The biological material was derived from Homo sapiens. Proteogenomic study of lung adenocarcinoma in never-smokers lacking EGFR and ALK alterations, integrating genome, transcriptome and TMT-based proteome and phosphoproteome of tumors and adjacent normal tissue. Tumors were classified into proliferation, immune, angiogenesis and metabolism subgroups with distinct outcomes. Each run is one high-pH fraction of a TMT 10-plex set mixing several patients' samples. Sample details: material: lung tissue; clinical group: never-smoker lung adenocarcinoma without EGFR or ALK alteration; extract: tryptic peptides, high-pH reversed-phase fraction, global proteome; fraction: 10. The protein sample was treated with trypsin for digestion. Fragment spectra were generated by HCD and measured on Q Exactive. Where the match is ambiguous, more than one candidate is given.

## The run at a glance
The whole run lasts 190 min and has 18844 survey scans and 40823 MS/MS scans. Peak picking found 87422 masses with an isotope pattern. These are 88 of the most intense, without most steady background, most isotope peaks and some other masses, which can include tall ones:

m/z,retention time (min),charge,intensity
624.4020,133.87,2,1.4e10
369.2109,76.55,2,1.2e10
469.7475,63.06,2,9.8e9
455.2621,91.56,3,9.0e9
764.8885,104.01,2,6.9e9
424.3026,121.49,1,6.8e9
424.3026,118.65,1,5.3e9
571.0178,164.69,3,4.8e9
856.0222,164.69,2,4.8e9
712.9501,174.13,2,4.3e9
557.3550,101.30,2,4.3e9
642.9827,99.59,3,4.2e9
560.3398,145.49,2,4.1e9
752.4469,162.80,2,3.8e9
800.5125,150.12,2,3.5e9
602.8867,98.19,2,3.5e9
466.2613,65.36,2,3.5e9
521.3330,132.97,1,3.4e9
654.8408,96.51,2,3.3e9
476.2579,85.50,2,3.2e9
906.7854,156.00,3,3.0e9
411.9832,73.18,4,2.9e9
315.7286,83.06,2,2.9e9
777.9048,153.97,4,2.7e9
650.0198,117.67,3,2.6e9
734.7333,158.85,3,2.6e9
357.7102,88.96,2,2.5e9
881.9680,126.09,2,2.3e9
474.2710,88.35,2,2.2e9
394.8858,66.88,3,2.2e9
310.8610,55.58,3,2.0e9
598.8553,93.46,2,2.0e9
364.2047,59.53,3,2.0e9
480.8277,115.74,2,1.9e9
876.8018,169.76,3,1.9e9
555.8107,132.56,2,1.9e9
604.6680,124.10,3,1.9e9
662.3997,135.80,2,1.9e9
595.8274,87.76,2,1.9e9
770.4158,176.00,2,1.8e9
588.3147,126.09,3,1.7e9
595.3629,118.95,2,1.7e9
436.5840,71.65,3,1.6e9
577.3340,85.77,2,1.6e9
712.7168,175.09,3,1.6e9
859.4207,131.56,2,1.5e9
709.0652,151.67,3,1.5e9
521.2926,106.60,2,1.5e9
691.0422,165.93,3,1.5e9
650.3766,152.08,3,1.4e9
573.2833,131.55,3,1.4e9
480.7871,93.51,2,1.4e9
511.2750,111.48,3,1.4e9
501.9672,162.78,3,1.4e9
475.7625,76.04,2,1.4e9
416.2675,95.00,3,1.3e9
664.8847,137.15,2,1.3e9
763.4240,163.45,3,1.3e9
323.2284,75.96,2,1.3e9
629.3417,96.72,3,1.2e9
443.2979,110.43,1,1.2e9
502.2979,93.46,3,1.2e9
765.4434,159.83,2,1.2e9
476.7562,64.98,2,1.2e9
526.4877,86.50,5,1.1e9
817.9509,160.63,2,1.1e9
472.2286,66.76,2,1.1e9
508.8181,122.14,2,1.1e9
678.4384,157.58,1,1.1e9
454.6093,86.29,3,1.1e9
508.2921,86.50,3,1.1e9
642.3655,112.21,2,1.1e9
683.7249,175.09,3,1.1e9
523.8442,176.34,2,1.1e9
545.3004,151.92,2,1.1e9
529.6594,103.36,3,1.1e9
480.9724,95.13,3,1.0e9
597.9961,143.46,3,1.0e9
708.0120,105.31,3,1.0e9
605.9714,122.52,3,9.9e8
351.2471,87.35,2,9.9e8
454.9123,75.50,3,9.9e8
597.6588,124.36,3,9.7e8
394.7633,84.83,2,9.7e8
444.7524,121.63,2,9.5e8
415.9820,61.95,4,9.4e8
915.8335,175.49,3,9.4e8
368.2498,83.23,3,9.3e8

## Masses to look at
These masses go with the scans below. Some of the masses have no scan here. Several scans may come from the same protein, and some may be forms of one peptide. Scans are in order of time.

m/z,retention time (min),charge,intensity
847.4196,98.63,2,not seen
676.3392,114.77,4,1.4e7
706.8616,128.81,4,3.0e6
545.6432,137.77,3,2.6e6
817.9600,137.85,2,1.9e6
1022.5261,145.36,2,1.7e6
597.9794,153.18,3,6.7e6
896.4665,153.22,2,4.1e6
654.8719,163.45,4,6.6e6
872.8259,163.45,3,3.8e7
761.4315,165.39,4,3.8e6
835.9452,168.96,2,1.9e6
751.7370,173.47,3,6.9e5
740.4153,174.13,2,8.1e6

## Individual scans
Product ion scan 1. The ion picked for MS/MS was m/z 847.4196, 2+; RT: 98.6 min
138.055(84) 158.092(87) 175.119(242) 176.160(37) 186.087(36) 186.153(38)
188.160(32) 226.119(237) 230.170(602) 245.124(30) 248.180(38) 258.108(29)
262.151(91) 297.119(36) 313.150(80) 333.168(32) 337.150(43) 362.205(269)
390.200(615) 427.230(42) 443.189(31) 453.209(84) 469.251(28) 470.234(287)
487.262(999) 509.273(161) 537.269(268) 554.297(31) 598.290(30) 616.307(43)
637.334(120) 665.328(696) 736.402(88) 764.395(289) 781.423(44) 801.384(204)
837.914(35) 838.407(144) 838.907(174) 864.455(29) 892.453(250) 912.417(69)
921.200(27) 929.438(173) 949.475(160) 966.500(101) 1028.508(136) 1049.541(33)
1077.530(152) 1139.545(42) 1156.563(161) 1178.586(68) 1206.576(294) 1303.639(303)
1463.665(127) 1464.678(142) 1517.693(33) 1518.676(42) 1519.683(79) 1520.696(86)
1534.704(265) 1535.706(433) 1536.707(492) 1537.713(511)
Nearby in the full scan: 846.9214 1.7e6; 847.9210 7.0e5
Assigned peaks:
y(1) +R: 175.12
y(2) +S: 262.15
y(4) +PQ: 487.26
y(5) +E: 616.31
y(7) +GQ: 801.38
y(8) +Q: 929.44
y(9) +V: 1028.51
y(10) +Q: 1156.56
b(1) +[+229.1629]-C[+57.0215]: 390.20
b(2) +F: 537.27
b(3) +Q: 665.33
b(4) +V: 764.40
b(5) +Q: 892.45
b(6) +G: 949.48
b(7) +Q: 1077.53
b(8) +E: 1206.58
b(9) +P: 1303.64
y(1)-NH3: 158.09
y(2)-NH3: 245.12
y(4)-H2O: 469.25
y(4)-NH3: 470.23
y(5)-H2O: 598.29
y(8)-NH3: 912.42
y(10)-NH3: 1139.55
a(1): 362.21
a(2): 509.27
a(3): 637.33
a(4): 736.40
a(5): 864.46
a(7): 1049.54
a(8): 1178.59
precursor-H2O^2: 837.91
precursor-NH3^2: 838.41
int(QG): 186.09
int(PQ): 226.12
int(QE): 258.11
int(PQS): 313.15
int(QGQE): 443.19
tag ion: 230.17
precursor-NH3^2 iso1: 838.91
Peptide call: [+229.1629]-C[+57.0215]FQVQGQEPQSR as its M+1 isotope (prob. 0.99)

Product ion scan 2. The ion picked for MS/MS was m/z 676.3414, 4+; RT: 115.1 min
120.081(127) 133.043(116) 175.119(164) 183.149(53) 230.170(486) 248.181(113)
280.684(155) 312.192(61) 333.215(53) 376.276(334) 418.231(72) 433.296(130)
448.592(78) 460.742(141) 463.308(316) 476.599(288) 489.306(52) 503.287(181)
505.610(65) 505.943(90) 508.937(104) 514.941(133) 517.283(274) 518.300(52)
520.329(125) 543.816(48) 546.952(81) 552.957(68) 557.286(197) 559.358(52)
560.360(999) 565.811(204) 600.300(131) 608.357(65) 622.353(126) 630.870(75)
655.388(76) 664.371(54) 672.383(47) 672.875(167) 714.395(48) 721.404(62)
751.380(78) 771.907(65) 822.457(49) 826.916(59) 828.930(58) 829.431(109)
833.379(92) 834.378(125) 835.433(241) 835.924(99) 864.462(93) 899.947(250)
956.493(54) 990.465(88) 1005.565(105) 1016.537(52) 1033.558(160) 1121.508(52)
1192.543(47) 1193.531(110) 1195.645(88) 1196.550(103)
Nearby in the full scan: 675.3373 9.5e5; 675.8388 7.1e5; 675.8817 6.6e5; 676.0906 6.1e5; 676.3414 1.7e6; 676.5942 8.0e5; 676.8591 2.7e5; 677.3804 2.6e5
Assigned peaks:
y(1) +K[+229.1629]: 376.28
y(2) +S: 463.31
y(3) +P: 560.36
y(3)^2: 280.68
y(5) +FD: 822.46
b(6)^2: 460.74
b(7) +L: 1033.56
b(7)^2: 517.28
b(8)^2 +P: 565.81
b(9)^2 +I: 622.35
b(7)-NH3: 1016.54
b(11)-H2O^2: 751.38
a(7): 1005.57
F immonium: 120.08
C(cam) immonium: 133.04
tag ion: 230.17
Peptide call: [+229.1629]-YREANGLPIM[+15.9949]ESNC[+57.0215]FDPSK[+229.1629] (prob. 0.90)

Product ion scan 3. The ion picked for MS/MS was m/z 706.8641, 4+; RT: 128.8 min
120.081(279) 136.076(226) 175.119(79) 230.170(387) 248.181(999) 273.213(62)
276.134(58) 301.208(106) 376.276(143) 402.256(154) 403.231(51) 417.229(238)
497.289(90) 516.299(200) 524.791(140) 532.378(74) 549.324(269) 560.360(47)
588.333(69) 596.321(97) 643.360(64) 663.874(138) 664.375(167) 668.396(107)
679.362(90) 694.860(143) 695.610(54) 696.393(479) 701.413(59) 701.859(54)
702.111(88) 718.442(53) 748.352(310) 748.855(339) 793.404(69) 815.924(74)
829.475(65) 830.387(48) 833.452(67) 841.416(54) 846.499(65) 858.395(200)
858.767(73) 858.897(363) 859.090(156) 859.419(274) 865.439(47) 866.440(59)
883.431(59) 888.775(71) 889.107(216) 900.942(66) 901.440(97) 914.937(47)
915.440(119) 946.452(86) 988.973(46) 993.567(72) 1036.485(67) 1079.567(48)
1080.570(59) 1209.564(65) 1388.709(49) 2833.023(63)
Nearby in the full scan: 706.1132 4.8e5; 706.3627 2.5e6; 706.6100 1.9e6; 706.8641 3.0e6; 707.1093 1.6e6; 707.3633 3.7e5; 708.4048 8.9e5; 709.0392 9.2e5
Assigned peaks:
y(1) +K[+229.1629]: 376.28
y(2) +R: 532.38
y(6)^2: 524.79
y(9) +PQD: 1388.71
y(9)^2: 694.86
y(12)^2 +TQN: 866.44
y(13)^2 +C[+57.0215]: 946.45
b(2) +[+229.1629]-TA: 402.26
b(3) +F: 549.32
b(4) +F: 696.39
b(5) +H: 833.45
b(5)^2: 417.23
a(4): 668.40
precursor-H2O^4: 702.11
F immonium: 120.08
tag ion: 230.17
Peptide call: [+229.1629]-TAFFHVC[+57.0215]TQNPQDSQWDRK[+229.1629] as its M+1 isotope (prob. 0.90)

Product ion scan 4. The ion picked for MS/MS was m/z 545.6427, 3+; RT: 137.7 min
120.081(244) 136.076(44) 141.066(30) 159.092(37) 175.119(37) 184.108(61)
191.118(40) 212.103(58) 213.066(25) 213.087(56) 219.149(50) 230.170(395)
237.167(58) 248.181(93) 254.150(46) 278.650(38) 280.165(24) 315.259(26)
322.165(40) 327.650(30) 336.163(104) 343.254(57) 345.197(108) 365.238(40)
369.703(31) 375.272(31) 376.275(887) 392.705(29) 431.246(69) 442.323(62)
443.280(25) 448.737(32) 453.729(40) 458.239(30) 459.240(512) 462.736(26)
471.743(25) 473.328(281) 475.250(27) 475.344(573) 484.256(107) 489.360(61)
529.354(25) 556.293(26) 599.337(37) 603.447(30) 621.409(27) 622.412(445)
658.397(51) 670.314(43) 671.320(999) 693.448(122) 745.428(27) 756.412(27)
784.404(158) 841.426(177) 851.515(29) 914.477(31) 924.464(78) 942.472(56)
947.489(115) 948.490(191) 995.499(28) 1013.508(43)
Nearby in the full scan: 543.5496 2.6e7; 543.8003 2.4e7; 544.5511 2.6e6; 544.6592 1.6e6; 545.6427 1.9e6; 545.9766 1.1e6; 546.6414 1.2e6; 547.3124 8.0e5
Assigned peaks:
y(1) +K[+229.1629]: 376.28
y(2) +V: 475.34
y(3) +F: 622.41
y(4) +A: 693.45
y(6) +GT: 851.52
b(1) +[+229.1629]-D: 345.20
b(2) +N: 459.24
b(3) +P: 556.29
b(4) +D: 671.32
b(5) +L: 784.40
b(6) +G: 841.43
b(7) +T: 942.47
b(8) +A: 1013.51
b(7)-H2O: 924.46
b(8)-H2O: 995.50
a(2): 431.25
a(5): 756.41
a(7): 914.48
int(NP-CO): 184.11
int(NP): 212.10
int(PD): 213.09
F immonium: 120.08
tag ion: 230.17
Peptide call: [+229.1629]-DNPDLGTAFVK[+229.1629] (prob. 0.99)

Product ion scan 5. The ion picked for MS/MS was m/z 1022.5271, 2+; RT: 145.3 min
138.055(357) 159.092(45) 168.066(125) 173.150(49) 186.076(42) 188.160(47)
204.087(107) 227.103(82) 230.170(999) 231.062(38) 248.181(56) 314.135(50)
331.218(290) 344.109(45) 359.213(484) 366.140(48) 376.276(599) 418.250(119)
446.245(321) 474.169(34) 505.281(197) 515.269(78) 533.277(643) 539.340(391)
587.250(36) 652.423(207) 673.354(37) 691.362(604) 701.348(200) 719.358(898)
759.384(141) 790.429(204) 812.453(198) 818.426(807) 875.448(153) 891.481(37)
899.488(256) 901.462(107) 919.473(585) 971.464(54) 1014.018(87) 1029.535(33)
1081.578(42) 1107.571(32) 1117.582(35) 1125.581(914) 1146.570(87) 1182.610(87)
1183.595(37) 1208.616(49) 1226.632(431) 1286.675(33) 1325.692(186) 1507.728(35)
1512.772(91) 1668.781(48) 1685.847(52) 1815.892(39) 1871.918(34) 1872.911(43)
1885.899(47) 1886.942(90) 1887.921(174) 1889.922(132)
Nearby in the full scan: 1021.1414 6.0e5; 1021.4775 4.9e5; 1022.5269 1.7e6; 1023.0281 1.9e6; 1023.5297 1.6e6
Assigned peaks:
y(1) +K[+229.1629]: 376.28
y(2) +Y: 539.34
y(3) +L: 652.42
y(4) +C[+57.0215]: 812.45
y(5) +S: 899.49
y(7) +PE: 1125.58
y(8) +T: 1226.63
y(9) +V: 1325.69
y(12) +SSW: 1685.85
b(1) +[+229.1629]-E: 359.21
b(2) +S: 446.25
b(3) +S: 533.28
b(4) +W: 719.36
b(5) +V: 818.43
b(6) +T: 919.47
b(12): 1668.78
y(7)-H2O: 1107.57
y(8)-H2O: 1208.62
b(3)-H2O: 515.27
b(4)-H2O: 701.35
b(6)-H2O: 901.46
a(1): 331.22
a(2): 418.25
a(3): 505.28
a(4): 691.36
a(5): 790.43
a(6): 891.48
precursor-NH3^2: 1014.02
int(PE): 227.10
int(PES): 314.14
int(PESC[+57.0215]): 474.17
int(PESC[+57.0215]L): 587.25
W immonium: 159.09
tag ion: 230.17
Peptide call: [+229.1629]-ESSWVTPESC[+57.0215]LYK[+229.1629] (prob. 0.99)

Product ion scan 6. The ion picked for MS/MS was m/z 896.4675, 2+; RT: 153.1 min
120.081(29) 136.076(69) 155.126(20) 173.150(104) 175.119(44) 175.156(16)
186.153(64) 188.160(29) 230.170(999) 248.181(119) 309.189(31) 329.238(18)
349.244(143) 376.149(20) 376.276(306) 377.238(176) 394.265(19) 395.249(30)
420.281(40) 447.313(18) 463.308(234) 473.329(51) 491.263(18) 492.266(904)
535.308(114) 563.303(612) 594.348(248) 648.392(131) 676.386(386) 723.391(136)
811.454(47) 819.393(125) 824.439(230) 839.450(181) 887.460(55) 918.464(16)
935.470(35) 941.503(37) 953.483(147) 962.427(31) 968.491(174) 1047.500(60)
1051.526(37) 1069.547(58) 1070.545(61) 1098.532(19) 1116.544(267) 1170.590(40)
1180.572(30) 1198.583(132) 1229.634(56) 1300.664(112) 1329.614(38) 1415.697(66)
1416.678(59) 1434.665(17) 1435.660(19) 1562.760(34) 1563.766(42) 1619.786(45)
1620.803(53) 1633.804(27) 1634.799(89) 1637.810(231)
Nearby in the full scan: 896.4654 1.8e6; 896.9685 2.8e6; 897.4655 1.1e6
Assigned peaks:
y(1) +K[+229.1629]: 376.28
y(2) +S: 463.31
y(3) +M: 594.35
y(4) +E: 723.39
y(5) +T: 824.44
y(6) +E: 953.48
y(7) +Y: 1116.54
y(8) +I: 1229.63
y(9) +A: 1300.66
y(10) +D: 1415.70
b(1) +[+229.1629]-F: 377.24
b(2) +D: 492.27
b(3) +A: 563.30
b(4) +I: 676.39
b(5) +Y: 839.45
b(6) +E: 968.49
b(7) +T: 1069.55
b(8) +E: 1198.58
b(9) +M: 1329.61
y(6)-H2O: 935.47
y(7)-H2O: 1098.53
b(7)-H2O: 1051.53
b(8)-H2O: 1180.57
a(1): 349.24
a(3): 535.31
a(4): 648.39
a(5): 811.45
a(8): 1170.59
precursor-H2O^2: 887.46
F immonium: 120.08
Y immonium: 136.08
tag ion: 230.17
b(7) iso1: 1070.55
Peptide call: [+229.1629]-FDAIYETEMSK[+229.1629] (prob. 0.99)

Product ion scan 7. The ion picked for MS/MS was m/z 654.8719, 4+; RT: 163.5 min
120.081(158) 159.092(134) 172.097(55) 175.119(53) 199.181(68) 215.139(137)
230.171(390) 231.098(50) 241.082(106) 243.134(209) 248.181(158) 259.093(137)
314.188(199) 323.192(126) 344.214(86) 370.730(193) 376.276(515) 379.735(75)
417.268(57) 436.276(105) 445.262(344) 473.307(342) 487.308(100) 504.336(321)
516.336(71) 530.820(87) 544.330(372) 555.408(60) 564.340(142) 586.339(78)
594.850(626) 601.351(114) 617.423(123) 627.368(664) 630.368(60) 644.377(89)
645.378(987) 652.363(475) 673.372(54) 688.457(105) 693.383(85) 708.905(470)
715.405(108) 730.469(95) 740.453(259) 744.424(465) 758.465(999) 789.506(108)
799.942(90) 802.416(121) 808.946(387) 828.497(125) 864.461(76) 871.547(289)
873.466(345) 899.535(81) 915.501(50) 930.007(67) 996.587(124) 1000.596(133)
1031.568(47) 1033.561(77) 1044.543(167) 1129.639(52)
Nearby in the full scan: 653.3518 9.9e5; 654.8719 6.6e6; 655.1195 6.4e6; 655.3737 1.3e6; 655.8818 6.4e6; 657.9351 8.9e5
Assigned peaks:
y(1) +K[+229.1629]: 376.28
y(2) +Q: 504.34
y(3) +L: 617.42
y(4) +A: 688.46
y(5) +T: 789.51
y(6)^2 +R: 473.31
y(7)^2 +D: 530.82
y(8)^2 +Q: 594.85
y(9)^2 +D: 652.36
y(10)^2 +L: 708.91
y(11)^2 +A: 744.42
y(12)^2 +E: 808.95
y(13)^2 +E: 873.47
y(14)^2 +L: 930.01
b(1) +[+229.1629]-N: 344.21
b(2) +T: 445.26
b(3) +V: 544.33
b(4) +T: 645.38
b(5) +L: 758.47
b(6) +L: 871.55
b(7) +E: 1000.60
b(8) +E: 1129.64
y(2)-NH3: 487.31
y(8)-NH3^2: 586.34
y(12)-H2O^2: 799.94
y(13)-H2O^2: 864.46
b(4)-H2O: 627.37
b(5)-H2O: 740.45
a(2): 417.27
a(3): 516.34
a(5): 730.47
int(TL): 215.14
int(EE-CO): 231.10
int(EE-H2O): 241.08
int(LE): 243.13
int(EE): 259.09
tag ion: 230.17
Peptide call: [+229.1629]-NTVTLLEEALDQDRTALQK[+229.1629] (prob. 0.99)

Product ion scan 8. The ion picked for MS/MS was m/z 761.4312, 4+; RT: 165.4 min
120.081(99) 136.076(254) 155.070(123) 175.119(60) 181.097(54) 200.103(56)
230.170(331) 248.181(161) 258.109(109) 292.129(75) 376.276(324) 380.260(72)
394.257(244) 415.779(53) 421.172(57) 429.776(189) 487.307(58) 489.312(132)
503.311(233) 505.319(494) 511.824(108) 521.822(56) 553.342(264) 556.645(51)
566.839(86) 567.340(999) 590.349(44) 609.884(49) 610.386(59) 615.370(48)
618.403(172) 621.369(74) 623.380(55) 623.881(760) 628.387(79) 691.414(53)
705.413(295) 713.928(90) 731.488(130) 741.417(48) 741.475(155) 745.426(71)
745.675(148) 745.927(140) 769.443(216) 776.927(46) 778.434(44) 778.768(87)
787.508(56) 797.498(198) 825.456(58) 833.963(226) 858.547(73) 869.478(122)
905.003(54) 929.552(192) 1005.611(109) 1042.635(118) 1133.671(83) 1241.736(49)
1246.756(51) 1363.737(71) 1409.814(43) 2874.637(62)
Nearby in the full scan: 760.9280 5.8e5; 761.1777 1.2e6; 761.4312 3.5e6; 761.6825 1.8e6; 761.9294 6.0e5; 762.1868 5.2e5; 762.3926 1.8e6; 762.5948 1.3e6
Assigned peaks:
y(1) +K[+229.1629]: 376.28
y(2) +E: 505.32
y(3) +L: 618.40
y(4) +L: 731.49
b(3) +[+229.1629]-K[+229.1629]AE: 787.51
b(3)^2: 394.26
b(4) +A: 858.55
b(4)^2: 429.78
b(5) +F: 1005.61
b(5)^2: 503.31
b(6) +Q: 1133.67
b(6)^2: 567.34
b(7) +L: 1246.76
b(7)^2: 623.88
b(8) +Y: 1409.81
b(8)^2: 705.41
b(9)^2 +Q: 769.44
b(10)^2 +E: 833.96
b(11)^2 +A: 869.48
b(12)^2 +A: 905.00
y(2)-H2O: 487.31
y(6)-CH4SO: 929.55
y(7)-CH4SO: 1042.64
y(9)-CH4SO: 1241.74
b(7)-NH3^2: 615.37
b(10)-NH3^2: 825.46
precursor-CH4SO^4: 745.43
int(AQ): 200.10
int(QE): 258.11
int(YQ): 292.13
int(YQE): 421.17
F immonium: 120.08
Y immonium: 136.08
tag ion: 230.17
precursor-CH4SO^4 iso1: 745.68
precursor-CH4SO^4 iso2: 745.93
Peptide call: [+229.1629]-K[+229.1629]AEAFQLYQEAAQLDM[+15.9949]LLEK[+229.1629] (prob. 0.90)

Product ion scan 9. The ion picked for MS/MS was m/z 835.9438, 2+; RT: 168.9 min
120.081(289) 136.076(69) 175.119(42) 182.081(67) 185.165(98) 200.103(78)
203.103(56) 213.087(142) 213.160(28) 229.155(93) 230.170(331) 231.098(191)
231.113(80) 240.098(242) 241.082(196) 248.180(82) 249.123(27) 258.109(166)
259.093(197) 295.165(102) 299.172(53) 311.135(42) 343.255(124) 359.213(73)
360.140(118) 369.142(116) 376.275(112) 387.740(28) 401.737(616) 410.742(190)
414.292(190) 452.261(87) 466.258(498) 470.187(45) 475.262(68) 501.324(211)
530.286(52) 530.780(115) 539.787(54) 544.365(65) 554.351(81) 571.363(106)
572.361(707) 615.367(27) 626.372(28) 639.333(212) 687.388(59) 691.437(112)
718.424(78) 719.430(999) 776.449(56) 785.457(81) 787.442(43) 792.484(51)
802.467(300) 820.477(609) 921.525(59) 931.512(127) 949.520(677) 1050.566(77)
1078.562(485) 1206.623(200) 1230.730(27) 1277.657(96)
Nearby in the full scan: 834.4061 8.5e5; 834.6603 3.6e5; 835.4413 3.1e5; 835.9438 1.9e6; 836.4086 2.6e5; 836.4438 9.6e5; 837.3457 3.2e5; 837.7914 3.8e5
Assigned peaks:
y(1) +Y: 182.08
y(2) +L: 295.17
b(1) +[+229.1629]-L: 343.26
b(2) +A: 414.29
b(3) +S: 501.32
b(4) +A: 572.36
b(5) +F: 719.43
b(6) +T: 820.48
b(7) +E: 949.52
b(8) +E: 1078.56
b(9) +Q: 1206.62
b(10) +A: 1277.66
b(4)-H2O: 554.35
b(6)-H2O: 802.47
b(7)-H2O: 931.51
a(4): 544.37
a(5): 691.44
a(6): 792.48
a(7): 921.53
a(8): 1050.57
int(VL-CO): 185.17
int(QA): 200.10
int(TE-CO): 203.10
int(TE-H2O): 213.09
int(VL): 213.16
int(TE): 231.10
int(FT-H2O): 231.11
int(EQ-H2O): 240.10
int(EE-H2O): 241.08
int(FT): 249.12
int(EQ): 258.11
int(EE): 259.09
int(QAV): 299.17
int(TEE): 360.14
F immonium: 120.08
Y immonium: 136.08
tag ion: 230.17
Peptide call: [+229.1629]-LASAFTEEQAVLY (prob. 0.99)

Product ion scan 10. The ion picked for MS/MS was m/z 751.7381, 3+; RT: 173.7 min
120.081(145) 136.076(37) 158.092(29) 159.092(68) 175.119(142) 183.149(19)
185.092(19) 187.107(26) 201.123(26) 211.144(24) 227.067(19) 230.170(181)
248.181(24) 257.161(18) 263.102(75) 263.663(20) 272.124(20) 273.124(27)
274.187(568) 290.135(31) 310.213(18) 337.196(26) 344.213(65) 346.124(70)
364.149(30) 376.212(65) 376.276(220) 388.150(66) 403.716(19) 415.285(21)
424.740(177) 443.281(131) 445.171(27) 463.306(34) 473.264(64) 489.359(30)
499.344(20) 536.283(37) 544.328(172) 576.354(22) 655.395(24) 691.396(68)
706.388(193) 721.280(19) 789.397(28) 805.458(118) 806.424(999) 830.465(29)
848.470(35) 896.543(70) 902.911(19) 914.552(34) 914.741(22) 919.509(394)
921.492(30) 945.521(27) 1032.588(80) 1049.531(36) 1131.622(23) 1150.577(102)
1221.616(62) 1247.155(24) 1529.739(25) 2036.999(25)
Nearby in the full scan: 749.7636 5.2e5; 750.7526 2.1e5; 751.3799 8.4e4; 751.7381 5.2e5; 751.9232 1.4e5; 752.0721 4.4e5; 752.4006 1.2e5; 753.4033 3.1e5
Assigned peaks:
y(1) +R: 175.12
y(2) +V: 274.19
y(4) +FD: 536.28
y(6) +GI: 706.39
y(7) +V: 805.46
y(9) +ED: 1049.53
y(10) +T: 1150.58
y(11) +A: 1221.62
b(1) +[+229.1629]-N: 344.21
b(2) +V: 443.28
b(3) +T: 544.33
b(4) +F: 691.40
b(5) +D: 806.42
b(6) +I: 919.51
b(7) +I: 1032.59
y(1)-NH3: 158.09
y(2)-NH3: 257.16
b(5)-NH3: 789.40
a(2): 415.29
int(VT): 201.12
int(FD): 263.10
int(DVG): 272.12
int(TED): 346.12
int(TFD): 364.15
F immonium: 120.08
tag ion: 230.17
Peptide call: [+229.1629]-NVTFDIIATEDVGIFDVR (prob. 0.99)

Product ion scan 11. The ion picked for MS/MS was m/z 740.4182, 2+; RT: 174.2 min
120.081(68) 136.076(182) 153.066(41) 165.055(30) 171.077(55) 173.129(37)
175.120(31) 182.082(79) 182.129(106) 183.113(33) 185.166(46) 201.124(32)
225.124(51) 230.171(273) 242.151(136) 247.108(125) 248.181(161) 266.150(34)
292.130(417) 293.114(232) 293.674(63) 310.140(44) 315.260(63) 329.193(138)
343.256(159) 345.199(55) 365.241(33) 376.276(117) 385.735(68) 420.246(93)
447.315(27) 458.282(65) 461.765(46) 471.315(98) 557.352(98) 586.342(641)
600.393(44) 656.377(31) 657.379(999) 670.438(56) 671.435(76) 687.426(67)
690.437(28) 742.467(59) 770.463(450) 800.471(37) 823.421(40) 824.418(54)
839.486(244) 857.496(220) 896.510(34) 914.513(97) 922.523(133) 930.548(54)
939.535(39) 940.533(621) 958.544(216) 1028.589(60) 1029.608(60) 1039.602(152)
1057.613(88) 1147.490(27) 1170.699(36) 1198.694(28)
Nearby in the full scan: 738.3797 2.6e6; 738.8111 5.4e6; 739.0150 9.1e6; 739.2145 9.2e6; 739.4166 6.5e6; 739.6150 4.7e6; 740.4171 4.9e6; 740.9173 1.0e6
Assigned peaks:
y(1) +Y: 182.08
y(2) +Q: 310.14
b(1) +[+229.1629]-I: 343.26
b(2) +Q: 471.32
b(3) +D: 586.34
b(4) +A: 657.38
b(5) +L: 770.46
b(6) +S: 857.50
b(7) +T: 958.54
b(8) +V: 1057.61
b(9) +L: 1170.70
y(2)-H2O: 292.13
y(2)-NH3: 293.11
b(6)-H2O: 839.49
b(7)-H2O: 940.53
b(8)-H2O: 1039.60
a(1): 315.26
a(5): 742.47
a(7): 930.55
int(LS-CO): 173.13
int(LS-H2O): 183.11
int(LS): 201.12
int(LQ): 242.15
Y immonium: 136.08
tag ion: 230.17
Peptide call: [+229.1629]-IQDALSTVLQY (prob. 0.99)

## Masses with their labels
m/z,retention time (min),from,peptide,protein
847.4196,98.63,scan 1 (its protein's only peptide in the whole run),[+229.1629]-C[+57.0215]FQVQGQEPQSR as its M+1 isotope,MRC2 (rests on one peptide)
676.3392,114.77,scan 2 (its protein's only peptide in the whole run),[+229.1629]-YREANGLPIM[+15.9949]ESNC[+57.0215]FDPSK[+229.1629],NDUFB11 (rests on one peptide)
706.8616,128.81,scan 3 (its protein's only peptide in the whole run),[+229.1629]-TAFFHVC[+57.0215]TQNPQDSQWDRK[+229.1629] as its M+1 isotope,CGAS (rests on one peptide)
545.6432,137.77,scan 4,[+229.1629]-DNPDLGTAFVK[+229.1629],ASAP1
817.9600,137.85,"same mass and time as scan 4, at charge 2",[+229.1629]-DNPDLGTAFVK[+229.1629],ASAP1
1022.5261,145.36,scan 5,[+229.1629]-ESSWVTPESC[+57.0215]LYK[+229.1629],IQGAP2
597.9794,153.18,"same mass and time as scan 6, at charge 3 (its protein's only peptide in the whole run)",[+229.1629]-FDAIYETEMSK[+229.1629],SULT1B1 (rests on one peptide)
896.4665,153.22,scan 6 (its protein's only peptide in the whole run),[+229.1629]-FDAIYETEMSK[+229.1629],SULT1B1 (rests on one peptide)
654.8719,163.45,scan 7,[+229.1629]-NTVTLLEEALDQDRTALQK[+229.1629],ASAP1
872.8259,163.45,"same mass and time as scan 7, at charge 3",[+229.1629]-NTVTLLEEALDQDRTALQK[+229.1629],ASAP1
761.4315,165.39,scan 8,[+229.1629]-K[+229.1629]AEAFQLYQEAAQLDM[+15.9949]LLEK[+229.1629],FLOT1
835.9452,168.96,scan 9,[+229.1629]-LASAFTEEQAVLY,SRP68
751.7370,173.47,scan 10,[+229.1629]-NVTFDIIATEDVGIFDVR,IQGAP2
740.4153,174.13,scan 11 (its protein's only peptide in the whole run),[+229.1629]-IQDALSTVLQY,EIF3F (rests on one peptide)

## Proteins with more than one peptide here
- Scans 4 and 7: 2 peptides of Arf-GAP with SH3 domain, ANK repeat and PH domain-containing protein 1 (ASAP1, Q9ULH1). These scans cover residues 55-73 and 110-120 of its 1129 residues.
- Scans 5 and 10: 2 peptides of Ras GTPase-activating-like protein IQGAP2 (IQGAP2, Q13576). These scans cover residues 619-631 and 1505-1522 of its 1575 residues.